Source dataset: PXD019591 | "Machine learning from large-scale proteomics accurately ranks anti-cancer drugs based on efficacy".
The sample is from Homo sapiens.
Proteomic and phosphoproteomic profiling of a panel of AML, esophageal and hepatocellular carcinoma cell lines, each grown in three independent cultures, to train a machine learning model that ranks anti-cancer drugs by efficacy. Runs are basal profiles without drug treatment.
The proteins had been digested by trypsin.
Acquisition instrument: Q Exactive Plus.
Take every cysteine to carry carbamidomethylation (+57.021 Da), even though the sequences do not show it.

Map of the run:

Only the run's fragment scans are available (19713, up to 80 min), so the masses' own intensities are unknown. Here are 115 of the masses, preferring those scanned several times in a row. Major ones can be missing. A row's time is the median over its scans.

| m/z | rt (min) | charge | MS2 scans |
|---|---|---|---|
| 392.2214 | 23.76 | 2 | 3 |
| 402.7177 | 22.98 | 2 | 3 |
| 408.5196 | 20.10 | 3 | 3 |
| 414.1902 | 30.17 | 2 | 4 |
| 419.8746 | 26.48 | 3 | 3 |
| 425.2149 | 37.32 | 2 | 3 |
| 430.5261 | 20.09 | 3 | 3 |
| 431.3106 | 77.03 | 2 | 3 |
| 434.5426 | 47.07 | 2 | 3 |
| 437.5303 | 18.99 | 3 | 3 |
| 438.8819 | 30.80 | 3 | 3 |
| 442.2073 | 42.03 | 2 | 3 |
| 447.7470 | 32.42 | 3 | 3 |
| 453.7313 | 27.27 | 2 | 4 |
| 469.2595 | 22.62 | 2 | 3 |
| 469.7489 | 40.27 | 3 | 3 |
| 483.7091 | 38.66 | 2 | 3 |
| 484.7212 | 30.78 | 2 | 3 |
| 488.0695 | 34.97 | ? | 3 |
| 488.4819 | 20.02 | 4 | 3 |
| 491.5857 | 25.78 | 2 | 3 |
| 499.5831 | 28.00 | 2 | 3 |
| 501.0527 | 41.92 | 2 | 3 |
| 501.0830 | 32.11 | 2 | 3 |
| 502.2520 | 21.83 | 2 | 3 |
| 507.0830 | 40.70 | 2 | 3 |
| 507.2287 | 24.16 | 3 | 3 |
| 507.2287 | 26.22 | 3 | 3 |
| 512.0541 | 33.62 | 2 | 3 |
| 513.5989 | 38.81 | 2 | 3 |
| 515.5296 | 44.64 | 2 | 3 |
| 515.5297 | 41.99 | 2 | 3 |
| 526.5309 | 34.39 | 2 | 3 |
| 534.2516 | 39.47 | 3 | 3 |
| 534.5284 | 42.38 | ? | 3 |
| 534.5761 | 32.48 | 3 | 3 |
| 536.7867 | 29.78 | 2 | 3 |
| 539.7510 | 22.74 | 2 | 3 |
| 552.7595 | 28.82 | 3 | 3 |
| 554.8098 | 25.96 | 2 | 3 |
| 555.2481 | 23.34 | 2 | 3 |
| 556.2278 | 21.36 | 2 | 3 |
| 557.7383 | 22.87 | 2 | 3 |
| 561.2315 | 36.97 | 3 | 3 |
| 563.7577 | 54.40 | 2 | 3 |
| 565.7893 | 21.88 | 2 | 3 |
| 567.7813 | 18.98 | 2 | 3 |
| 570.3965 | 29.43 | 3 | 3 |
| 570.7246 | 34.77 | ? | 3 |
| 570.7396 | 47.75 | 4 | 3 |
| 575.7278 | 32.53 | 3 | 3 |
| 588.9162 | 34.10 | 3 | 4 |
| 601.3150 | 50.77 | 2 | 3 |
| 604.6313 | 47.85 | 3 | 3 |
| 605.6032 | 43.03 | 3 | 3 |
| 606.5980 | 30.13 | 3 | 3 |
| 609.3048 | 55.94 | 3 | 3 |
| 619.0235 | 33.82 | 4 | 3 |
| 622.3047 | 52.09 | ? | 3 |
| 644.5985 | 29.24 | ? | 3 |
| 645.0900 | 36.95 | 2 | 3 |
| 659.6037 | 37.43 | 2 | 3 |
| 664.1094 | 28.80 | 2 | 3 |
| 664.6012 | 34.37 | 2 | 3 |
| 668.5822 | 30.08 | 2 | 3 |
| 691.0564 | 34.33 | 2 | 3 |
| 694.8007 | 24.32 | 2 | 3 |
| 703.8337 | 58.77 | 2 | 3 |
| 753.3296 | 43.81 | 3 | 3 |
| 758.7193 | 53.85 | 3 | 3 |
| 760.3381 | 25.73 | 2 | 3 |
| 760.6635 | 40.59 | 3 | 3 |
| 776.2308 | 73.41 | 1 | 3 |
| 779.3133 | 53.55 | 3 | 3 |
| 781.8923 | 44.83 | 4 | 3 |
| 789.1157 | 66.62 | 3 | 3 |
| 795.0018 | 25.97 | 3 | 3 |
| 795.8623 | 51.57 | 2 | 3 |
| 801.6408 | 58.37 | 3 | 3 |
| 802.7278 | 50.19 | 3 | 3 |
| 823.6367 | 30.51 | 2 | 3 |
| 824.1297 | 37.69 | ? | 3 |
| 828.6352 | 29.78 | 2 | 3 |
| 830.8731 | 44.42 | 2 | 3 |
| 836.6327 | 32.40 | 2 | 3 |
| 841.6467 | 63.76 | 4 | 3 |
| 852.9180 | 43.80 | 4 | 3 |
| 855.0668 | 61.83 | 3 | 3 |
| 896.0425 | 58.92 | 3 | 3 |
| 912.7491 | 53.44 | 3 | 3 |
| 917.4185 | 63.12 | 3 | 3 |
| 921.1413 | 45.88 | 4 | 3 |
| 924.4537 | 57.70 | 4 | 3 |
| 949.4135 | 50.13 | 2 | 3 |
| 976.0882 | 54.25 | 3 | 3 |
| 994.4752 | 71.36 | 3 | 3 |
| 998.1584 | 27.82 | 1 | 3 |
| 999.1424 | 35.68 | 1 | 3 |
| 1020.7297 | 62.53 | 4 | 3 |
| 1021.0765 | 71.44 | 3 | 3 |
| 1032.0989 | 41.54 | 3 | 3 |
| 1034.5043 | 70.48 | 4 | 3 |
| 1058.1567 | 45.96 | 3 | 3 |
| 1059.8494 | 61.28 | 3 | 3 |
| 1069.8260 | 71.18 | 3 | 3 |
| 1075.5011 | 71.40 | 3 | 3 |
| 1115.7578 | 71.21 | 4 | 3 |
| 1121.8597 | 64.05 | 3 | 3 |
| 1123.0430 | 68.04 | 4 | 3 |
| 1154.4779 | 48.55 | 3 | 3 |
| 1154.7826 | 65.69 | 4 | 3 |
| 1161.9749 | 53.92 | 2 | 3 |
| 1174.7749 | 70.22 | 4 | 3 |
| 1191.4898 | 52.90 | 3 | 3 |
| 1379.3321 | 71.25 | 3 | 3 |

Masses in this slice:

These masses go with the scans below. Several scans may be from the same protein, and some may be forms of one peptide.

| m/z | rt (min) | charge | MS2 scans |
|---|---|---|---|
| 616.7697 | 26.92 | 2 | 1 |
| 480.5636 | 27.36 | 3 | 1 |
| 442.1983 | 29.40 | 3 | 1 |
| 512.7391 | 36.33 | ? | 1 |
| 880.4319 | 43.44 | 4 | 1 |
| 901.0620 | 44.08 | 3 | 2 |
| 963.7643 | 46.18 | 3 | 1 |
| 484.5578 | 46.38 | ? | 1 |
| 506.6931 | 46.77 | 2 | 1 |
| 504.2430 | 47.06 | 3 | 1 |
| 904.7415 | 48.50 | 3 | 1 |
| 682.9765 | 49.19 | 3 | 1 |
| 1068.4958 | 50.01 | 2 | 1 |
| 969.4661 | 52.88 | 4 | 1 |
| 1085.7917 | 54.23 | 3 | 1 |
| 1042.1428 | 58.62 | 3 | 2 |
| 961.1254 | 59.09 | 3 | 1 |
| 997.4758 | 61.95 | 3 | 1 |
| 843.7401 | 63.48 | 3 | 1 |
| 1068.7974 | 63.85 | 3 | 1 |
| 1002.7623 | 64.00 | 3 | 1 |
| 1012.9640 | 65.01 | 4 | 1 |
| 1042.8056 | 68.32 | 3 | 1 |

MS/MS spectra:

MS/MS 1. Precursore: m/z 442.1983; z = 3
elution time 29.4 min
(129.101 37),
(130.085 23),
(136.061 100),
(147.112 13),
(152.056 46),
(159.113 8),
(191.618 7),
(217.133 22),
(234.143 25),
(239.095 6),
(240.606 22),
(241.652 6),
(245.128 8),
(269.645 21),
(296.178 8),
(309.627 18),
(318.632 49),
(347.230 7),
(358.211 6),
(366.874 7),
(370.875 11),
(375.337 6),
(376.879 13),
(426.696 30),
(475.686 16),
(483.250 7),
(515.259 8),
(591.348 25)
Assignment: RRS[+79.9663]SS[+79.9663]PFLSK
Posterior probability: 65%
Next best: RRSS[+79.9663]S[+79.9663]PFLSK, probability 15%; RRS[+79.9663]S[+79.9663]SPFLSK, probability 15%
Source protein: Cyclin-dependent kinase 12 (CDK12, Q9NYV4)
Identified fragments for the leading candidate:
(129.101 37) = y1-H2O,
(130.085 23) = y1-NH3,
(136.061 100) = ?,
(147.112 13) = y1,
(152.056 46) = ?,
(159.113 8) = ?,
(191.618 7) = b3-H3PO4²⁺,
(217.133 22) = ?,
(234.143 25) = y2,
(239.095 6) = ?,
(240.606 22) = b3²⁺,
(241.652 6) = ?,
(245.128 8) = ?,
(269.645 21) = ?,
(296.178 8) = y5²⁺,
(309.627 18) = ?,
(318.632 49) = b5-H3PO4²⁺,
(347.230 7) = y3,
(358.211 6) = int PFL,
(366.874 7) = ?,
(370.875 11) = ?,
(375.337 6) = ?,
(376.879 13) = ?,
(426.696 30) = ?,
(475.686 16) = ?,
(483.250 7) = ?,
(515.259 8) = ?,
(591.348 25) = y5

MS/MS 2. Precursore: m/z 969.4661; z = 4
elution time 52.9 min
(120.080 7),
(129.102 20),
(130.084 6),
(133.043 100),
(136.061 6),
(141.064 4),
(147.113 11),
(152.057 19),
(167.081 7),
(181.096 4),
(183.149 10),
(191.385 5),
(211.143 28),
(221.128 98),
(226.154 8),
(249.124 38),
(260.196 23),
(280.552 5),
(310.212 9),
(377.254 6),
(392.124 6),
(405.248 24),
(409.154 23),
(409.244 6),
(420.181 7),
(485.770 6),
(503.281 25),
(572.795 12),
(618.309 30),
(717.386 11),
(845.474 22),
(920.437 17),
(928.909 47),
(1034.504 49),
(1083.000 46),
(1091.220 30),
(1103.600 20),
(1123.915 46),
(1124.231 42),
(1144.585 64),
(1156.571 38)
Assignment: TFCPPPLPKPSSTTPTPLVSETGGNS[+79.9663]PSDKVDNELK
Posterior probability: 65%
Next best: TFCPPPLPKPSSTTPTPLVS[+79.9663]ETGGNSPSDKVDNELK, probability 10%; TFCPPPLPKPSSTTPTPLVSET[+79.9663]GGNSPSDKVDNELK, probability 10%; another sequence or form, probability 15%
Source protein: Glutamine and serine-rich protein 1 (QSER1, Q2KHR3)
Identified fragments for the leading candidate:
(120.080 7) = imm. F,
(129.102 20) = y1-H2O,
(130.084 6) = y1-NH3,
(133.043 100) = imm. C(cam),
(136.061 6) = ?,
(141.064 4) = ?,
(147.113 11) = y1,
(152.057 19) = ?,
(167.081 7) = ?,
(181.096 4) = ?,
(183.149 10) = int PL-CO,
(191.385 5) = ?,
(211.143 28) = int PL,
(221.128 98) = a2,
(226.154 8) = int PK,
(249.124 38) = b2,
(260.196 23) = y2,
(280.552 5) = ?,
(310.212 9) = int PLV,
(377.254 6) = ?,
(392.124 6) = ?,
(405.248 24) = int PPPL,
(409.154 23) = b3,
(409.244 6) = int PTPL,
(420.181 7) = ?,
(485.770 6) = ?,
(503.281 25) = y4,
(572.795 12) = y10²⁺,
(618.309 30) = y5,
(717.386 11) = ?,
(845.474 22) = y7,
(920.437 17) = ?,
(928.909 47) = ?,
(1034.504 49) = y20-H3PO4²⁺,
(1083.000 46) = ?,
(1091.220 30) = ?,
(1103.600 20) = ?,
(1123.915 46) = ?,
(1124.231 42) = ?,
(1144.585 64) = y10,
(1156.571 38) = ?

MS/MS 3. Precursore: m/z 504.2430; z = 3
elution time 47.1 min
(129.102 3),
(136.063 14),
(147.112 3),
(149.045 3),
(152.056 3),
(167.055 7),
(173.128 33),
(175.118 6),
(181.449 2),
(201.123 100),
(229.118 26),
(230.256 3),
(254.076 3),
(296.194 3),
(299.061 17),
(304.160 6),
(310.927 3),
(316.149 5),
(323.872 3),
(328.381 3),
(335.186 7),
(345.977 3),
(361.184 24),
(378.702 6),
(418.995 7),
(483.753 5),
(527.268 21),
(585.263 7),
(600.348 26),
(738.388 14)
Assignment: DLISLDSS[+79.9663]PAKER
Posterior probability: 95%
Source protein: Transcription factor SOX-13 (SOX13, Q9UN79)
Identified fragments:
(129.102 3) = ?,
(136.063 14) = ?,
(147.112 3) = ?,
(149.045 3) = ?,
(152.056 3) = ?,
(167.055 7) = ?,
(173.128 33) = ?,
(175.118 6) = y1,
(181.449 2) = ?,
(201.123 100) = a2,
(229.118 26) = b2,
(230.256 3) = ?,
(254.076 3) = ?,
(296.194 3) = ?,
(299.061 17) = ?,
(304.160 6) = y2,
(310.927 3) = ?,
(316.149 5) = int SLD,
(323.872 3) = ?,
(328.381 3) = ?,
(335.186 7) = y6-H3PO4²⁺,
(345.977 3) = ?,
(361.184 24) = ?,
(378.702 6) = y7-H3PO4²⁺,
(418.995 7) = ?,
(483.753 5) = ?,
(527.268 21) = ?,
(585.263 7) = y10²⁺,
(600.348 26) = y5,
(738.388 14) = ?

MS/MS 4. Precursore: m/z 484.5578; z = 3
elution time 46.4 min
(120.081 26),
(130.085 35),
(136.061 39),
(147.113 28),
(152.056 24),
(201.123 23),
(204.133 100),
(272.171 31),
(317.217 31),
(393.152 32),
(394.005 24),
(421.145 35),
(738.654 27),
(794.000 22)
Assignment: ISDAHLADT[+79.9663]MIGK
Posterior probability: 70%
Next best: IS[+79.9663]DAHLADTMIGK, probability 20%
Source protein: Spindlin-1 (SPIN1, Q9Y657)
Identified fragments for the leading candidate:
(120.081 26) = ?,
(130.085 35) = y1-NH3,
(136.061 39) = ?,
(147.113 28) = y1,
(152.056 24) = ?,
(201.123 23) = b2,
(204.133 100) = y2,
(272.171 31) = ?,
(317.217 31) = y3,
(393.152 32) = ?,
(394.005 24) = ?,
(421.145 35) = ?,
(738.654 27) = ?,
(794.000 22) = ?

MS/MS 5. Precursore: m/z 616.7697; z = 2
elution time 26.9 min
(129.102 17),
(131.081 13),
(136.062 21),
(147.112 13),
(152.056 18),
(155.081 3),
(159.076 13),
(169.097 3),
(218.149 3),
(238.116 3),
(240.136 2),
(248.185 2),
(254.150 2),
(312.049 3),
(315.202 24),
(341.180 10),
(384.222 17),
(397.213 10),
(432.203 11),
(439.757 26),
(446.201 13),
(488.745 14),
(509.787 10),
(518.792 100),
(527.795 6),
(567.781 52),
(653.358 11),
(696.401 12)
Assignment: SALS[+79.9663]PSKS[+79.9663]PAK
Posterior probability: 98%
Source protein: E3 SUMO-protein ligase RanBP2 (RANBP2, P49792) (or a close relative)
Identified fragments:
(129.102 17) = y1-H2O,
(131.081 13) = a2,
(136.062 21) = ?,
(147.112 13) = y1,
(152.056 18) = ?,
(155.081 3) = ?,
(159.076 13) = b2,
(169.097 3) = int PA,
(218.149 3) = y2,
(238.116 3) = ?,
(240.136 2) = ?,
(248.185 2) = ?,
(254.150 2) = b3-H2O,
(312.049 3) = ?,
(315.202 24) = y3,
(341.180 10) = b4-H3PO4,
(384.222 17) = y4-H3PO4,
(397.213 10) = ?,
(432.203 11) = y8-H3PO4²⁺,
(439.757 26) = ?,
(446.201 13) = ?,
(488.745 14) = y9-H3PO4²⁺,
(509.787 10) = ?,
(518.792 100) = ?,
(527.795 6) = ?,
(567.781 52) = precursor-H3PO4²⁺,
(653.358 11) = b7-H3PO4,
(696.401 12) = y7-H3PO4

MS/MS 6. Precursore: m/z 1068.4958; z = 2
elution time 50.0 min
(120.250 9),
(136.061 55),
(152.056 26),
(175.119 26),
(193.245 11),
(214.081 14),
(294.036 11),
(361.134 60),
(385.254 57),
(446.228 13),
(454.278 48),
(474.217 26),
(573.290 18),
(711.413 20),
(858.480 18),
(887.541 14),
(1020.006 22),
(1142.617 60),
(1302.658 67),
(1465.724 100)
Assignment: SSGEIVYCGQVFEKS[+79.9663]PLR
Posterior probability: 99%
Source protein: Large ribosomal subunit protein eL20 (RPL18A, Q02543)
Identified fragments:
(120.250 9) = ?,
(136.061 55) = ?,
(152.056 26) = ?,
(175.119 26) = y1,
(193.245 11) = ?,
(214.081 14) = b3-H2O,
(294.036 11) = ?,
(361.134 60) = b4,
(385.254 57) = y3,
(446.228 13) = ?,
(454.278 48) = y4-H3PO4,
(474.217 26) = b5,
(573.290 18) = b6,
(711.413 20) = y6-H3PO4,
(858.480 18) = y7-H3PO4,
(887.541 14) = ?,
(1020.006 22) = ?,
(1142.617 60) = y10-H3PO4,
(1302.658 67) = y11-H3PO4,
(1465.724 100) = y12-H3PO4

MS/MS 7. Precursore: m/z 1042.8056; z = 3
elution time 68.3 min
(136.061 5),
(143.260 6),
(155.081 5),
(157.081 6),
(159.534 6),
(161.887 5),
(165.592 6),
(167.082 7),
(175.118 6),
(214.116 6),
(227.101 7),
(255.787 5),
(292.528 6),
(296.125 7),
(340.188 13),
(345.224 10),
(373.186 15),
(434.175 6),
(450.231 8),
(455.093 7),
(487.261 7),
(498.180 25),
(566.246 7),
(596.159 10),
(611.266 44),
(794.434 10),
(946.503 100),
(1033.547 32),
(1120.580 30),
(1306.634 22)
Assignment: SDS[+79.9663]PEIPFQAAAGPSDGLDASSPGNSFVGLR
Posterior probability: 75%
Next best: S[+79.9663]DSPEIPFQAAAGPSDGLDASSPGNSFVGLR, probability 15%
Source protein: TP53-binding protein 1 (TP53BP1, Q12888)
Identified fragments for the leading candidate:
(136.061 5) = ?,
(143.260 6) = ?,
(155.081 5) = int GP,
(157.081 6) = ?,
(159.534 6) = ?,
(161.887 5) = ?,
(165.592 6) = ?,
(167.082 7) = ?,
(175.118 6) = y1,
(214.116 6) = int AAA,
(227.101 7) = int PE,
(255.787 5) = ?,
(292.528 6) = ?,
(296.125 7) = ?,
(340.188 13) = int PEI,
(345.224 10) = y3,
(373.186 15) = int PFQ,
(434.175 6) = ?,
(450.231 8) = ?,
(455.093 7) = ?,
(487.261 7) = ?,
(498.180 25) = b5-H3PO4,
(566.246 7) = ?,
(596.159 10) = b5,
(611.266 44) = b6-H3PO4,
(794.434 10) = ?,
(946.503 100) = y9,
(1033.547 32) = y10,
(1120.580 30) = y11,
(1306.634 22) = y13

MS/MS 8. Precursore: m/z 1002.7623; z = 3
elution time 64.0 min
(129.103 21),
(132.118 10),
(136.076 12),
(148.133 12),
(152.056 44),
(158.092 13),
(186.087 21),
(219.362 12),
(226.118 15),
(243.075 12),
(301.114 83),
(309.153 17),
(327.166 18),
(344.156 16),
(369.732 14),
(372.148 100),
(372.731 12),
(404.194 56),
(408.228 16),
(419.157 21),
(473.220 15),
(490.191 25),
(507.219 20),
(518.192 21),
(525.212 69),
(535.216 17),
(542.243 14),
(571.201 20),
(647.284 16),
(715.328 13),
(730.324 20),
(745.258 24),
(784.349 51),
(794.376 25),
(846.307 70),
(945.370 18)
Assignment: DANAYPQTVNEDICVEELVTSSS[+79.9663]PCK
Posterior probability: 85%
Next best: another sequence or form, probability 15%
Source protein: Breast cancer type 2 susceptibility protein (BRCA2, P51587)
Identified fragments:
(129.103 21) = y1-H2O,
(132.118 10) = ?,
(136.076 12) = imm. Y,
(148.133 12) = ?,
(152.056 44) = ?,
(158.092 13) = int AN-CO,
(186.087 21) = int AN,
(219.362 12) = ?,
(226.118 15) = int PQ,
(243.075 12) = ?,
(301.114 83) = b3,
(309.153 17) = int PQT-H2O,
(327.166 18) = int PQT,
(344.156 16) = a4,
(369.732 14) = ?,
(372.148 100) = b4,
(372.731 12) = ?,
(404.194 56) = y3,
(408.228 16) = ?,
(419.157 21) = ?,
(473.220 15) = y4-H3PO4,
(490.191 25) = ?,
(507.219 20) = a5,
(518.192 21) = b5-NH3,
(525.212 69) = ?,
(535.216 17) = b5,
(542.243 14) = ?,
(571.201 20) = y4,
(647.284 16) = y6-H3PO4,
(715.328 13) = ?,
(730.324 20) = ?,
(745.258 24) = y6,
(784.349 51) = ?,
(794.376 25) = ?,
(846.307 70) = y7,
(945.370 18) = y8

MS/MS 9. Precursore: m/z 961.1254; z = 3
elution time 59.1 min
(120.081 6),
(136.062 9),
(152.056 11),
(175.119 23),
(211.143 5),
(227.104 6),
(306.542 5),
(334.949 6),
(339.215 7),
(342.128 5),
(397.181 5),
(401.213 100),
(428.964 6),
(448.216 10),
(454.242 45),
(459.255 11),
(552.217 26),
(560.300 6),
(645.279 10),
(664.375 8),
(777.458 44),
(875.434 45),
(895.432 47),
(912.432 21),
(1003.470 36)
Assignment: RLS[+79.9663]DPLLPSPEDETGSLVHLEDPER
Posterior probability: 90%
Source protein: Protein phosphatase Slingshot homolog 1 (SSH1, Q8WYL5)
Identified fragments:
(120.081 6) = ?,
(136.062 9) = ?,
(152.056 11) = ?,
(175.119 23) = y1,
(211.143 5) = int PL,
(227.104 6) = int PE,
(306.542 5) = ?,
(334.949 6) = ?,
(339.215 7) = b3-H3PO4,
(342.128 5) = int PED,
(397.181 5) = ?,
(401.213 100) = y3,
(428.964 6) = ?,
(448.216 10) = y7²⁺,
(454.242 45) = b4-H3PO4,
(459.255 11) = ?,
(552.217 26) = b4,
(560.300 6) = ?,
(645.279 10) = y5,
(664.375 8) = b6-H3PO4,
(777.458 44) = b7-H3PO4,
(875.434 45) = b7,
(895.432 47) = y7,
(912.432 21) = ?,
(1003.470 36) = ?

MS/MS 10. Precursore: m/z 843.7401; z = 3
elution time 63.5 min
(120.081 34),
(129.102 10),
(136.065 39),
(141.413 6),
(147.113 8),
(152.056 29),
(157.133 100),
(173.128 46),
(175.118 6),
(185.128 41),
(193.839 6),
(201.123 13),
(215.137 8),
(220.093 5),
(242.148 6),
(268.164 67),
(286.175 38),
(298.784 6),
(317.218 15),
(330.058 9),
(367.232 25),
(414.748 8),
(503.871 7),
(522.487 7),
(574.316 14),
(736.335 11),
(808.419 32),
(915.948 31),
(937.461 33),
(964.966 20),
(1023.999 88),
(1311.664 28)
Assignment: AITVFS[+79.9663]PDGHLFQVEYAQEAVK
Posterior probability: 90%
Source protein: Proteasome subunit alpha type-7 (PSMA7, O14818) (or a close relative)
Identified fragments:
(120.081 34) = imm. F,
(129.102 10) = y1-H2O,
(136.065 39) = ?,
(141.413 6) = ?,
(147.113 8) = y1,
(152.056 29) = ?,
(157.133 100) = a2,
(173.128 46) = int TV-CO,
(175.118 6) = ?,
(185.128 41) = b2,
(193.839 6) = ?,
(201.123 13) = int TV,
(215.137 8) = int IT,
(220.093 5) = ?,
(242.148 6) = ?,
(268.164 67) = b3-H2O,
(286.175 38) = b3,
(298.784 6) = ?,
(317.218 15) = y3,
(330.058 9) = ?,
(367.232 25) = b4-H2O,
(414.748 8) = ?,
(503.871 7) = ?,
(522.487 7) = ?,
(574.316 14) = y5,
(736.335 11) = ?,
(808.419 32) = y7,
(915.948 31) = y16²⁺,
(937.461 33) = y8,
(964.966 20) = ?,
(1023.999 88) = y18-H3PO4²⁺,
(1311.664 28) = y11

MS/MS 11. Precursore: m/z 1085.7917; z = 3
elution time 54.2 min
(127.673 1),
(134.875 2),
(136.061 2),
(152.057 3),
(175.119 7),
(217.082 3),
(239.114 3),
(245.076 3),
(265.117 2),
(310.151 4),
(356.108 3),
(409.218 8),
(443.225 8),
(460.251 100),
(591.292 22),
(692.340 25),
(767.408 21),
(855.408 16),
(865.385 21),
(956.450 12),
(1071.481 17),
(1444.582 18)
Assignment: THAVS[+79.9663]VSETDDYAEIIDEEDTYTMPSTR
Posterior probability: 40%
Next best: THAVSVS[+79.9663]ETDDYAEIIDEEDTYTMPSTR, probability 30%; THAVSVSET[+79.9663]DDYAEIIDEEDTYTMPSTR, probability 15%; another sequence or form, probability 15%
Source protein: Focal adhesion kinase 1 (PTK2, Q05397)
Identified fragments for the leading candidate:
(127.673 1) = ?,
(134.875 2) = ?,
(136.061 2) = ?,
(152.057 3) = ?,
(175.119 7) = y1,
(217.082 3) = int SE,
(239.114 3) = b2,
(245.076 3) = int DE,
(265.117 2) = int TY,
(310.151 4) = b3,
(356.108 3) = ?,
(409.218 8) = b4,
(443.225 8) = y4-NH3,
(460.251 100) = y4,
(591.292 22) = y5,
(692.340 25) = y6,
(767.408 21) = ?,
(855.408 16) = y7,
(865.385 21) = ?,
(956.450 12) = y8,
(1071.481 17) = y9,
(1444.582 18) = y12

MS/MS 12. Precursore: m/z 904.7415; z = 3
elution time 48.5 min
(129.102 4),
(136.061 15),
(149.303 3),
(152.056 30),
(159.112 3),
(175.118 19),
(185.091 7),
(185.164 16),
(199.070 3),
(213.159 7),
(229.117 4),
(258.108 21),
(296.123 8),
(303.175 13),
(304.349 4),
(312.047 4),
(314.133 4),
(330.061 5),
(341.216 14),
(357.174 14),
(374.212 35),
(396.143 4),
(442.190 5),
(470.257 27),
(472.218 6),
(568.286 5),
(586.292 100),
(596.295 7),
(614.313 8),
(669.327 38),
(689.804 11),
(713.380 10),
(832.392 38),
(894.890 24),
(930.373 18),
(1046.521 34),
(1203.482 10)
Assignment: VIQEVSGLPSEGASEGNQYT[+79.9663]PDAQR
Posterior probability: 90%
Source protein: Actin filament-associated protein 1-like 2 (AFAP1L2, Q8N4X5)
Identified fragments:
(129.102 4) = ?,
(136.061 15) = ?,
(149.303 3) = ?,
(152.056 30) = ?,
(159.112 3) = ?,
(175.118 19) = y1,
(185.091 7) = int PS,
(185.164 16) = a2,
(199.070 3) = ?,
(213.159 7) = b2,
(229.117 4) = int EV,
(258.108 21) = int QE,
(296.123 8) = int PSE-H2O,
(303.175 13) = y2,
(304.349 4) = ?,
(312.047 4) = ?,
(314.133 4) = int PSE,
(330.061 5) = ?,
(341.216 14) = b3,
(357.174 14) = int QEV,
(374.212 35) = y3,
(396.143 4) = ?,
(442.190 5) = int PSEGA,
(470.257 27) = b4,
(472.218 6) = y4-NH3,
(568.286 5) = y5-H2O,
(586.292 100) = y5,
(596.295 7) = ?,
(614.313 8) = ?,
(669.327 38) = y6-H3PO4,
(689.804 11) = ?,
(713.380 10) = b7,
(832.392 38) = y7-H3PO4,
(894.890 24) = y17-H3PO4²⁺,
(930.373 18) = y7,
(1046.521 34) = ?,
(1203.482 10) = ?

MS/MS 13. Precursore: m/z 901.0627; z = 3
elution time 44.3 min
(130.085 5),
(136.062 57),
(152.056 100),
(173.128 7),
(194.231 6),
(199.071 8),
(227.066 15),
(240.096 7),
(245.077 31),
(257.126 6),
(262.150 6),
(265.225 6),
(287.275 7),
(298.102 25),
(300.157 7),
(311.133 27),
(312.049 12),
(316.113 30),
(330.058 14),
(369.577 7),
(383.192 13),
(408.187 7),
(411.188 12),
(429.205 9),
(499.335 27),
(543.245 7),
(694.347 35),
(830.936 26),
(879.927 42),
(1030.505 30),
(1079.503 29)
Assignment: EDALDDSVSSSSVHAS[+79.9663]PLASS[+79.9663]PVRK
Posterior probability: 30%
Next best: EDALDDSVSSSSVHASPLAS[+79.9663]S[+79.9663]PVRK, probability 10%; EDALDDSVSSSS[+79.9663]VHASPLASS[+79.9663]PVRK, probability 10%; EDALDDSVSS[+79.9663]SSVHASPLASS[+79.9663]PVRK, probability 5%; another sequence or form, probability 45%
Source protein: E3 SUMO-protein ligase RanBP2 (RANBP2, P49792) (or a close relative), if the peptide is right
Identified fragments for the leading candidate:
(130.085 5) = y1-NH3,
(136.062 57) = ?,
(152.056 100) = ?,
(173.128 7) = ?,
(194.231 6) = ?,
(199.071 8) = ?,
(227.066 15) = b2-H2O,
(240.096 7) = ?,
(245.077 31) = b2,
(257.126 6) = ?,
(262.150 6) = ?,
(265.225 6) = ?,
(287.275 7) = ?,
(298.102 25) = b3-H2O,
(300.157 7) = int DAL,
(311.133 27) = ?,
(312.049 12) = ?,
(316.113 30) = b3,
(330.058 14) = ?,
(369.577 7) = ?,
(383.192 13) = ?,
(408.187 7) = ?,
(411.188 12) = b4-H2O,
(429.205 9) = b4,
(499.335 27) = y4,
(543.245 7) = ?,
(694.347 35) = ?,
(830.936 26) = ?,
(879.927 42) = y17-H3PO4²⁺,
(1030.505 30) = y20-H3PO4²⁺,
(1079.503 29) = y20²⁺

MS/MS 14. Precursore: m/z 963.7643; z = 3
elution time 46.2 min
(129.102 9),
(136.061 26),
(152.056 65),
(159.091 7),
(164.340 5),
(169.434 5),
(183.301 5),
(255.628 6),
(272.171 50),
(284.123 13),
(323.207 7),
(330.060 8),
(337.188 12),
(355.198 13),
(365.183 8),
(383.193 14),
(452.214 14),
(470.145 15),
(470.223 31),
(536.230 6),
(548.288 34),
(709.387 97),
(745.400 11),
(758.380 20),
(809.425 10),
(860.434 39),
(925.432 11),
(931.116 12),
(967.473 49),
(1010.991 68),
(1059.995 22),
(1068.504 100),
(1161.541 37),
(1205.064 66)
Assignment: [-17.0265]-QATVSWDSGGSDEAPPKPSRPGYPS[+79.9663]PR
Posterior probability: 85%
Next best: another sequence or form, probability 15%
Source protein: Focal adhesion kinase 1 (PTK2, Q05397)
Identified fragments:
(129.102 9) = ?,
(136.061 26) = ?,
(152.056 65) = ?,
(159.091 7) = imm. W,
(164.340 5) = ?,
(169.434 5) = ?,
(183.301 5) = ?,
(255.628 6) = ?,
(272.171 50) = y2,
(284.123 13) = b3,
(323.207 7) = int PPK,
(330.060 8) = ?,
(337.188 12) = ?,
(355.198 13) = a4,
(365.183 8) = b4-H2O,
(383.193 14) = b4,
(452.214 14) = b5-H2O,
(470.145 15) = ?,
(470.223 31) = b5,
(536.230 6) = y4,
(548.288 34) = y10-H3PO4²⁺,
(709.387 97) = y13-H3PO4²⁺,
(745.400 11) = ?,
(758.380 20) = y13²⁺,
(809.425 10) = y15-H3PO4²⁺,
(860.434 39) = ?,
(925.432 11) = ?,
(931.116 12) = precursor-H3PO4³⁺,
(967.473 49) = y19-H3PO4²⁺,
(1010.991 68) = y20-H3PO4²⁺,
(1059.995 22) = y20²⁺,
(1068.504 100) = y21-H3PO4²⁺,
(1161.541 37) = y22-H3PO4²⁺,
(1205.064 66) = y23-H3PO4²⁺

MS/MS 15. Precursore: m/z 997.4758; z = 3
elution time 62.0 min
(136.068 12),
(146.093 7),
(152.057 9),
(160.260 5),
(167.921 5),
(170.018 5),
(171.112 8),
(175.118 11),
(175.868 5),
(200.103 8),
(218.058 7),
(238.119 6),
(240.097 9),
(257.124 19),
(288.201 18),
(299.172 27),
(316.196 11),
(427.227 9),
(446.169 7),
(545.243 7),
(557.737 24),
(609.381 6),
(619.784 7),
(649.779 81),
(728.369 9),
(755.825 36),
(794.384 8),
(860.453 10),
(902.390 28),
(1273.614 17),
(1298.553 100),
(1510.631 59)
Assignment: VAQQPLSLVGCEVVPDPSPDHLY[+79.9663]SFR
Posterior probability: 90%
Source protein: Actin filament-associated protein 1-like 2 (AFAP1L2, Q8N4X5)
Identified fragments:
(136.068 12) = ?,
(146.093 7) = ?,
(152.057 9) = ?,
(160.260 5) = ?,
(167.921 5) = ?,
(170.018 5) = ?,
(171.112 8) = b2,
(175.118 11) = y1,
(175.868 5) = ?,
(200.103 8) = int AQ,
(218.058 7) = int GC,
(238.119 6) = ?,
(240.097 9) = ?,
(257.124 19) = int QQ,
(288.201 18) = ?,
(299.172 27) = b3,
(316.196 11) = ?,
(427.227 9) = b4,
(446.169 7) = int VGCE,
(545.243 7) = ?,
(557.737 24) = y8²⁺,
(609.381 6) = ?,
(619.784 7) = ?,
(649.779 81) = y10²⁺,
(728.369 9) = ?,
(755.825 36) = y12²⁺,
(794.384 8) = ?,
(860.453 10) = ?,
(902.390 28) = y6,
(1273.614 17) = ?,
(1298.553 100) = y10,
(1510.631 59) = y12

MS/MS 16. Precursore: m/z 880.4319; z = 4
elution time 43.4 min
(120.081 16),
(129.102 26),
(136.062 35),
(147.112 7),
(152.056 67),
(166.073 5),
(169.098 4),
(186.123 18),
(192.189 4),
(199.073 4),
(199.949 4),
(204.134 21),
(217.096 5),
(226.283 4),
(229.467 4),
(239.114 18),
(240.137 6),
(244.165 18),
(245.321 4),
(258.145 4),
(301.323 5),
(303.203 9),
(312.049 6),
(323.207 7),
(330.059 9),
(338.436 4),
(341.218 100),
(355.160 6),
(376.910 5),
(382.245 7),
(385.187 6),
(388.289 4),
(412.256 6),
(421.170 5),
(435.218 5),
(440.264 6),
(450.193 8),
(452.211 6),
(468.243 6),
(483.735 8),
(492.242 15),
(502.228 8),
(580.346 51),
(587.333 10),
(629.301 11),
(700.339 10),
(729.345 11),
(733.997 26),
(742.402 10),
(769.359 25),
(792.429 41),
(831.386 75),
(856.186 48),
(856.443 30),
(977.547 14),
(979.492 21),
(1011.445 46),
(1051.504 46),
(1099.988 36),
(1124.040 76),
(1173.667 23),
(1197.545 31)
Assignment: GSIDREDGS[+79.9663]LQGPIGNQHIYQPVGKPDPAAPPK
Posterior probability: 60%
Next best: GS[+79.9663]IDREDGSLQGPIGNQHIYQPVGKPDPAAPPK, probability 25%
Source protein: Focal adhesion kinase 1 (PTK2, Q05397)
Identified fragments for the leading candidate:
(120.081 16) = ?,
(129.102 26) = y1-H2O,
(136.062 35) = ?,
(147.112 7) = y1,
(152.056 67) = ?,
(166.073 5) = ?,
(169.098 4) = ?,
(186.123 18) = ?,
(192.189 4) = ?,
(199.073 4) = ?,
(199.949 4) = ?,
(204.134 21) = ?,
(217.096 5) = ?,
(226.283 4) = ?,
(229.467 4) = ?,
(239.114 18) = ?,
(240.137 6) = b3-H2O,
(244.165 18) = y2,
(245.321 4) = ?,
(258.145 4) = b3,
(301.323 5) = ?,
(303.203 9) = ?,
(312.049 6) = ?,
(323.207 7) = y3-H2O,
(330.059 9) = ?,
(338.436 4) = ?,
(341.218 100) = y3,
(355.160 6) = b4-H2O,
(376.910 5) = ?,
(382.245 7) = int PVGK,
(385.187 6) = ?,
(388.289 4) = ?,
(412.256 6) = y4,
(421.170 5) = ?,
(435.218 5) = ?,
(440.264 6) = ?,
(450.193 8) = b9-H3PO4²⁺,
(452.211 6) = int PDPAA,
(468.243 6) = ?,
(483.735 8) = ?,
(492.242 15) = ?,
(502.228 8) = ?,
(580.346 51) = y6,
(587.333 10) = y12²⁺,
(629.301 11) = ?,
(700.339 10) = ?,
(729.345 11) = ?,
(733.997 26) = ?,
(742.402 10) = ?,
(769.359 25) = ?,
(792.429 41) = y8,
(831.386 75) = ?,
(856.186 48) = ?,
(856.443 30) = ?,
(977.547 14) = y10,
(979.492 21) = ?,
(1011.445 46) = ?,
(1051.504 46) = ?,
(1099.988 36) = ?,
(1124.040 76) = ?,
(1173.667 23) = y12,
(1197.545 31) = b12-H3PO4

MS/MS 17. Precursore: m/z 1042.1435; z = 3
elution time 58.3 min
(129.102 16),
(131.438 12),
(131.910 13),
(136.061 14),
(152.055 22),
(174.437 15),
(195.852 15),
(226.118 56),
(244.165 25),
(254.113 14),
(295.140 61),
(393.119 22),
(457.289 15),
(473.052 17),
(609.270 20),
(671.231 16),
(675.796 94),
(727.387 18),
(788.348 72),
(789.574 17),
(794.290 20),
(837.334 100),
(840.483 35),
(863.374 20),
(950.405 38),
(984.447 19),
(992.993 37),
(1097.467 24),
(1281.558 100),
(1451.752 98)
Assignment: KPSLVSDLPWEGAAPQS[+79.9663]PSFSGSEDSGSPK
Posterior probability: 90%
Source protein: Beta-2-syntrophin (SNTB2, Q13425)
Identified fragments:
(129.102 16) = y1-H2O,
(131.438 12) = ?,
(131.910 13) = ?,
(136.061 14) = ?,
(152.055 22) = ?,
(174.437 15) = ?,
(195.852 15) = ?,
(226.118 56) = int PQ,
(244.165 25) = y2,
(254.113 14) = ?,
(295.140 61) = ?,
(393.119 22) = int PQS[+79.9663],
(457.289 15) = ?,
(473.052 17) = ?,
(609.270 20) = ?,
(671.231 16) = ?,
(675.796 94) = y14-H3PO4²⁺,
(727.387 18) = ?,
(788.348 72) = y8-H2O,
(789.574 17) = ?,
(794.290 20) = ?,
(837.334 100) = y16²⁺,
(840.483 35) = b8,
(863.374 20) = y9,
(950.405 38) = y10,
(984.447 19) = ?,
(992.993 37) = ?,
(1097.467 24) = y11,
(1281.558 100) = y13,
(1451.752 98) = b14

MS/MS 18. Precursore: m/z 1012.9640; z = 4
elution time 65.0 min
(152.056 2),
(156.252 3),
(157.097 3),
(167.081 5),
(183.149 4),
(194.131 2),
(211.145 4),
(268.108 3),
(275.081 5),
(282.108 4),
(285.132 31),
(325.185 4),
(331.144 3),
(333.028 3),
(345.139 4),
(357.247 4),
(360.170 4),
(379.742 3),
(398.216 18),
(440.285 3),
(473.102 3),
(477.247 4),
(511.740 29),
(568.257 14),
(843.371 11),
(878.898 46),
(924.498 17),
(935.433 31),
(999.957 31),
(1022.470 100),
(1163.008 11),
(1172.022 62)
Assignment: FHINWDNNMDRLEAIETQDPSLGCGLPLNCT[+79.9663]PIK
Posterior probability: 90%
Source protein: Histone chaperone ASF1B (ASF1B, Q9NVP2)
Identified fragments:
(152.056 2) = ?,
(156.252 3) = ?,
(157.097 3) = ?,
(167.081 5) = ?,
(183.149 4) = int LP-CO,
(194.131 2) = ?,
(211.145 4) = int LP,
(268.108 3) = ?,
(275.081 5) = int NC,
(282.108 4) = ?,
(285.132 31) = b2,
(325.185 4) = int PLN,
(331.144 3) = int LGC,
(333.028 3) = ?,
(345.139 4) = int TQD,
(357.247 4) = y3,
(360.170 4) = ?,
(379.742 3) = ?,
(398.216 18) = b3,
(440.285 3) = y4-H3PO4,
(473.102 3) = ?,
(477.247 4) = ?,
(511.740 29) = y8²⁺,
(568.257 14) = ?,
(843.371 11) = b13²⁺,
(878.898 46) = b14²⁺,
(924.498 17) = y8-H3PO4,
(935.433 31) = b15²⁺,
(999.957 31) = b16²⁺,
(1022.470 100) = y8,
(1163.008 11) = b19-H2O²⁺,
(1172.022 62) = b19²⁺

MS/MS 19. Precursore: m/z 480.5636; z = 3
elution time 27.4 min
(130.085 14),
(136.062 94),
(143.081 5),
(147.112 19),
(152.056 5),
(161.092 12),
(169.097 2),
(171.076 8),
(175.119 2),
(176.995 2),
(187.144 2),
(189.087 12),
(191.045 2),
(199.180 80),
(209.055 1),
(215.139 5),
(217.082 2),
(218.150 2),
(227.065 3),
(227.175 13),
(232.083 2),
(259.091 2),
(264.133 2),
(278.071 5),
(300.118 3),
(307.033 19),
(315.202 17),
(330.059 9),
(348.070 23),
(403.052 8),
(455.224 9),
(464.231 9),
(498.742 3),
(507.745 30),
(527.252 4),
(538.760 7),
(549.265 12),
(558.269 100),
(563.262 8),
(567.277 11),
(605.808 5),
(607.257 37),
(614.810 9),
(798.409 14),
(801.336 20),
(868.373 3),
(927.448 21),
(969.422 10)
Assignment: LITSEEERS[+79.9663]PAK
Posterior probability: 98%
Source protein: TP53-binding protein 1 (TP53BP1, Q12888)
Identified fragments:
(130.085 14) = y1-NH3,
(136.062 94) = ?,
(143.081 5) = ?,
(147.112 19) = y1,
(152.056 5) = ?,
(161.092 12) = int TS-CO,
(169.097 2) = int PA,
(171.076 8) = int TS-H2O,
(175.119 2) = ?,
(176.995 2) = ?,
(187.144 2) = int IT-CO,
(189.087 12) = int TS,
(191.045 2) = ?,
(199.180 80) = a2,
(209.055 1) = ?,
(215.139 5) = int IT,
(217.082 2) = int SE,
(218.150 2) = y2,
(227.065 3) = ?,
(227.175 13) = b2,
(232.083 2) = ?,
(259.091 2) = int EE,
(264.133 2) = ?,
(278.071 5) = ?,
(300.118 3) = ?,
(307.033 19) = ?,
(315.202 17) = y3,
(330.059 9) = ?,
(348.070 23) = ?,
(403.052 8) = ?,
(455.224 9) = ?,
(464.231 9) = y8-H3PO4²⁺,
(498.742 3) = ?,
(507.745 30) = y9-H3PO4²⁺,
(527.252 4) = ?,
(538.760 7) = ?,
(549.265 12) = ?,
(558.269 100) = y10-H3PO4²⁺,
(563.262 8) = ?,
(567.277 11) = ?,
(605.808 5) = ?,
(607.257 37) = y10²⁺,
(614.810 9) = y11-H3PO4²⁺,
(798.409 14) = y7-H3PO4,
(801.336 20) = ?,
(868.373 3) = ?,
(927.448 21) = y8-H3PO4,
(969.422 10) = ?

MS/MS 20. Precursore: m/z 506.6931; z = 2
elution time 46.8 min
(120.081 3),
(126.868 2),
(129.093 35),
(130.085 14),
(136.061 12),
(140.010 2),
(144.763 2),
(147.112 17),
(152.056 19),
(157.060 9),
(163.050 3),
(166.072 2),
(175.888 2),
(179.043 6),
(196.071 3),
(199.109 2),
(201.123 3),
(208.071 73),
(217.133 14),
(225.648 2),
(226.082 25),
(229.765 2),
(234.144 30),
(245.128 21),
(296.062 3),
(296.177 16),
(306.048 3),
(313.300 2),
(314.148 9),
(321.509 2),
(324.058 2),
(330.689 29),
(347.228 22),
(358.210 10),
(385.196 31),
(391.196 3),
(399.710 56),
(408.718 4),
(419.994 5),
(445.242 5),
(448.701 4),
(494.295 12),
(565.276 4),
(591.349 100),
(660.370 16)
Assignment: S[+79.9663]SS[+79.9663]PFLSK
Posterior probability: 65%
Next best: SS[+79.9663]S[+79.9663]PFLSK, probability 30%
Source protein: Cyclin-dependent kinase 12 (CDK12, Q9NYV4)
Identified fragments for the leading candidate:
(120.081 3) = imm. F,
(126.868 2) = ?,
(129.093 35) = ?,
(130.085 14) = y1-NH3,
(136.061 12) = ?,
(140.010 2) = a1,
(144.763 2) = ?,
(147.112 17) = y1,
(152.056 19) = ?,
(157.060 9) = b2-H3PO4,
(163.050 3) = ?,
(166.072 2) = ?,
(175.888 2) = ?,
(179.043 6) = ?,
(196.071 3) = ?,
(199.109 2) = ?,
(201.123 3) = int LS,
(208.071 73) = ?,
(217.133 14) = int PF-CO,
(225.648 2) = ?,
(226.082 25) = ?,
(229.765 2) = ?,
(234.144 30) = y2,
(245.128 21) = int PF,
(296.062 3) = ?,
(296.177 16) = y5²⁺,
(306.048 3) = ?,
(313.300 2) = ?,
(314.148 9) = ?,
(321.509 2) = ?,
(324.058 2) = b3-H3PO4,
(330.689 29) = y6-H3PO4²⁺,
(347.228 22) = y3,
(358.210 10) = int PFL,
(385.196 31) = ?,
(391.196 3) = ?,
(399.710 56) = ?,
(408.718 4) = ?,
(419.994 5) = ?,
(445.242 5) = int PFLS,
(448.701 4) = ?,
(494.295 12) = y4,
(565.276 4) = ?,
(591.349 100) = y5,
(660.370 16) = y6-H3PO4

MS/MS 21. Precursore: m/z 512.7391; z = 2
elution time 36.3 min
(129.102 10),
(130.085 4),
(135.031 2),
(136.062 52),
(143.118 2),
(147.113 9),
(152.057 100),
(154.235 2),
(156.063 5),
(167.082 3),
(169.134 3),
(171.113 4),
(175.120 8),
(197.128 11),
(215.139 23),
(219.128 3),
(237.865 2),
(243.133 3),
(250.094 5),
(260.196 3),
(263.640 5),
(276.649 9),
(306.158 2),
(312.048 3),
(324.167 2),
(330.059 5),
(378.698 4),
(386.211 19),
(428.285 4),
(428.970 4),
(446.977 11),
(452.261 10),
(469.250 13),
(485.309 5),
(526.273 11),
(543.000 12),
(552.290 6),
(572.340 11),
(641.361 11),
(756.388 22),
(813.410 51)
Assignment: LGDS[+79.9663]SGPALK
Posterior probability: 98%
Source protein: Septin-9 (SEPTIN9, Q9UHD8)
Identified fragments:
(129.102 10) = y1-H2O,
(130.085 4) = y1-NH3,
(135.031 2) = ?,
(136.062 52) = ?,
(143.118 2) = a2,
(147.113 9) = y1,
(152.057 100) = ?,
(154.235 2) = ?,
(156.063 5) = ?,
(167.082 3) = ?,
(169.134 3) = ?,
(171.113 4) = b2,
(175.120 8) = ?,
(197.128 11) = ?,
(215.139 23) = ?,
(219.128 3) = ?,
(237.865 2) = ?,
(243.133 3) = ?,
(250.094 5) = ?,
(260.196 3) = y2,
(263.640 5) = ?,
(276.649 9) = ?,
(306.158 2) = ?,
(312.048 3) = ?,
(324.167 2) = ?,
(330.059 5) = ?,
(378.698 4) = y8-H3PO4²⁺,
(386.211 19) = ?,
(428.285 4) = y4,
(428.970 4) = ?,
(446.977 11) = ?,
(452.261 10) = ?,
(469.250 13) = ?,
(485.309 5) = y5,
(526.273 11) = ?,
(543.000 12) = ?,
(552.290 6) = ?,
(572.340 11) = y6,
(641.361 11) = y7-H3PO4,
(756.388 22) = y8-H3PO4,
(813.410 51) = y9-H3PO4

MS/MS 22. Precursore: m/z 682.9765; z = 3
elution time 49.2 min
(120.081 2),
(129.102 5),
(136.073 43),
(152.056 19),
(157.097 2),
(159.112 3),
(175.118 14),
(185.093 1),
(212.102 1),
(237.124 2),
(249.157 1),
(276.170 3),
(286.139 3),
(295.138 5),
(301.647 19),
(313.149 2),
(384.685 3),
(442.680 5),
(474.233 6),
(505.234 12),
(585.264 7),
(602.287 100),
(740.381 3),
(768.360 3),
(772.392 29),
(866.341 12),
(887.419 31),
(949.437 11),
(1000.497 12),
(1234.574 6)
Assignment: KFS[+79.9663]EPNTYIDGLPSQDR
Posterior probability: 95%
Source protein: Actin filament-associated protein 1-like 2 (AFAP1L2, Q8N4X5)
Identified fragments:
(120.081 2) = imm. F,
(129.102 5) = ?,
(136.073 43) = imm. Y,
(152.056 19) = ?,
(157.097 2) = int PS-CO,
(159.112 3) = ?,
(175.118 14) = y1,
(185.093 1) = int PS,
(212.102 1) = int PN,
(237.124 2) = ?,
(249.157 1) = ?,
(276.170 3) = b2,
(286.139 3) = int IDG,
(295.138 5) = int PNT-H2O,
(301.647 19) = y5²⁺,
(313.149 2) = int PNT,
(384.685 3) = ?,
(442.680 5) = b7²⁺,
(474.233 6) = b4-H3PO4,
(505.234 12) = y4,
(585.264 7) = y5-NH3,
(602.287 100) = y5,
(740.381 3) = ?,
(768.360 3) = ?,
(772.392 29) = y7,
(866.341 12) = b7-H2O,
(887.419 31) = y8,
(949.437 11) = b8-H3PO4,
(1000.497 12) = y9,
(1234.574 6) = b11-H3PO4

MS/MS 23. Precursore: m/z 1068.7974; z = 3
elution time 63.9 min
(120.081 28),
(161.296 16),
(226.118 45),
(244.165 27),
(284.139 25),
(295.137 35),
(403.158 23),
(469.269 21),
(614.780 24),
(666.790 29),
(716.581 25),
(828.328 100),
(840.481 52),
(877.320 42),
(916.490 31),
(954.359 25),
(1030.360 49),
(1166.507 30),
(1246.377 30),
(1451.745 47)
Assignment: KPSLVSDLPWEGAAPQS[+79.9663]PSFSGSEDSGS[+79.9663]PK
Posterior probability: 35%
Next best: KPSLVSDLPWEGAAPQS[+79.9663]PSFSGSEDS[+79.9663]GSPK, probability 10%; KPSLVSDLPWEGAAPQS[+79.9663]PSFSGS[+79.9663]EDSGSPK, probability 5%; another sequence or form, probability 50%
Source protein: Beta-2-syntrophin (SNTB2, Q13425), if the peptide is right
Identified fragments for the leading candidate:
(120.081 28) = imm. F,
(161.296 16) = ?,
(226.118 45) = int PQ,
(244.165 27) = y2,
(284.139 25) = int PW,
(295.137 35) = ?,
(403.158 23) = ?,
(469.269 21) = b9²⁺,
(614.780 24) = ?,
(666.790 29) = ?,
(716.581 25) = ?,
(828.328 100) = y16-H3PO4²⁺,
(840.481 52) = b8,
(877.320 42) = y16²⁺,
(916.490 31) = ?,
(954.359 25) = ?,
(1030.360 49) = y10,
(1166.507 30) = ?,
(1246.377 30) = ?,
(1451.745 47) = b14

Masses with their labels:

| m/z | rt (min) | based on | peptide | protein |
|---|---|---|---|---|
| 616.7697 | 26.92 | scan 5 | SALS[+79.9663]PSKS[+79.9663]PAK | RANBP2 (or a close relative) |
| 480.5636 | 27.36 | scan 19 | LITSEEERS[+79.9663]PAK | TP53BP1 |
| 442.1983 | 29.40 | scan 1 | RRS[+79.9663]SS[+79.9663]PFLSK (site uncertain) | CDK12 |
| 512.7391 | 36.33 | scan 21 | LGDS[+79.9663]SGPALK | SEPTIN9 |
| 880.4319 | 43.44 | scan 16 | GSIDREDGS[+79.9663]LQGPIGNQHIYQPVGKPDPAAPPK (site uncertain) | PTK2 |
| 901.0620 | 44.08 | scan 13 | EDALDDSVSSSSVHAS[+79.9663]PLASS[+79.9663]PVRK (only a guess) | RANBP2 (or a close relative), if the peptide is right |
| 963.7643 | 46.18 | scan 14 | [-17.0265]-QATVSWDSGGSDEAPPKPSRPGYPS[+79.9663]PR | PTK2 |
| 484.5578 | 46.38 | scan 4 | ISDAHLADT[+79.9663]MIGK (site uncertain) | SPIN1 |
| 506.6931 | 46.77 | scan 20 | S[+79.9663]SS[+79.9663]PFLSK (site uncertain) | CDK12 |
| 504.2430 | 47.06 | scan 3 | DLISLDSS[+79.9663]PAKER | SOX13 |
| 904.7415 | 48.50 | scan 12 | VIQEVSGLPSEGASEGNQYT[+79.9663]PDAQR | AFAP1L2 |
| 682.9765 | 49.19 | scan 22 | KFS[+79.9663]EPNTYIDGLPSQDR | AFAP1L2 |
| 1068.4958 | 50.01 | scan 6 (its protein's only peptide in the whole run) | SSGEIVYCGQVFEKS[+79.9663]PLR | RPL18A (rests on one peptide) |
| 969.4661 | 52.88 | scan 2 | TFCPPPLPKPSSTTPTPLVSETGGNS[+79.9663]PSDKVDNELK (site uncertain) | QSER1 |
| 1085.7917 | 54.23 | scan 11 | THAVS[+79.9663]VSETDDYAEIIDEEDTYTMPSTR (site uncertain) | PTK2 |
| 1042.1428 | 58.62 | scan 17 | KPSLVSDLPWEGAAPQS[+79.9663]PSFSGSEDSGSPK | SNTB2 |
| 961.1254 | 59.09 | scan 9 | RLS[+79.9663]DPLLPSPEDETGSLVHLEDPER | SSH1 |
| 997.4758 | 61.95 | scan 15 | VAQQPLSLVGCEVVPDPSPDHLY[+79.9663]SFR | AFAP1L2 |
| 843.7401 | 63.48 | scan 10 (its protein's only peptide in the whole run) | AITVFS[+79.9663]PDGHLFQVEYAQEAVK | PSMA7 (or a close relative) (rests on one peptide) |
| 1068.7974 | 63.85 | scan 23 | KPSLVSDLPWEGAAPQS[+79.9663]PSFSGSEDSGS[+79.9663]PK (only a guess) | SNTB2, if the peptide is right |
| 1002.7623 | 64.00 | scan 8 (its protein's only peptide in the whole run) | DANAYPQTVNEDICVEELVTSSS[+79.9663]PCK | BRCA2 (rests on one peptide) |
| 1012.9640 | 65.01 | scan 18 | FHINWDNNMDRLEAIETQDPSLGCGLPLNCT[+79.9663]PIK | ASF1B |
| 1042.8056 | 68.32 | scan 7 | SDS[+79.9663]PEIPFQAAAGPSDGLDASSPGNSFVGLR (site uncertain) | TP53BP1 |

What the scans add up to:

- Scans 1 and 20: 2 peptides of Cyclin-dependent kinase 12 (CDK12, Q9NYV4). These scans cover residues 330-339 of its 1490 residues.
- Scans 7 and 19: 2 peptides of TP53-binding protein 1 (TP53BP1, Q12888). These scans cover residues 1460-1490 and 1670-1681 of its 1972 residues.
- Scans 11, 14 and 16: 3 peptides of Focal adhesion kinase 1 (PTK2, Q05397). These scans cover residues 386-413, 698-724 and 842-874 of its 1052 residues.
- Scans 12, 15 and 22: 3 peptides of Actin filament-associated protein 1-like 2 (AFAP1L2, Q8N4X5). These scans cover residues 265-289, 391-416 and 482-498 of its 818 residues.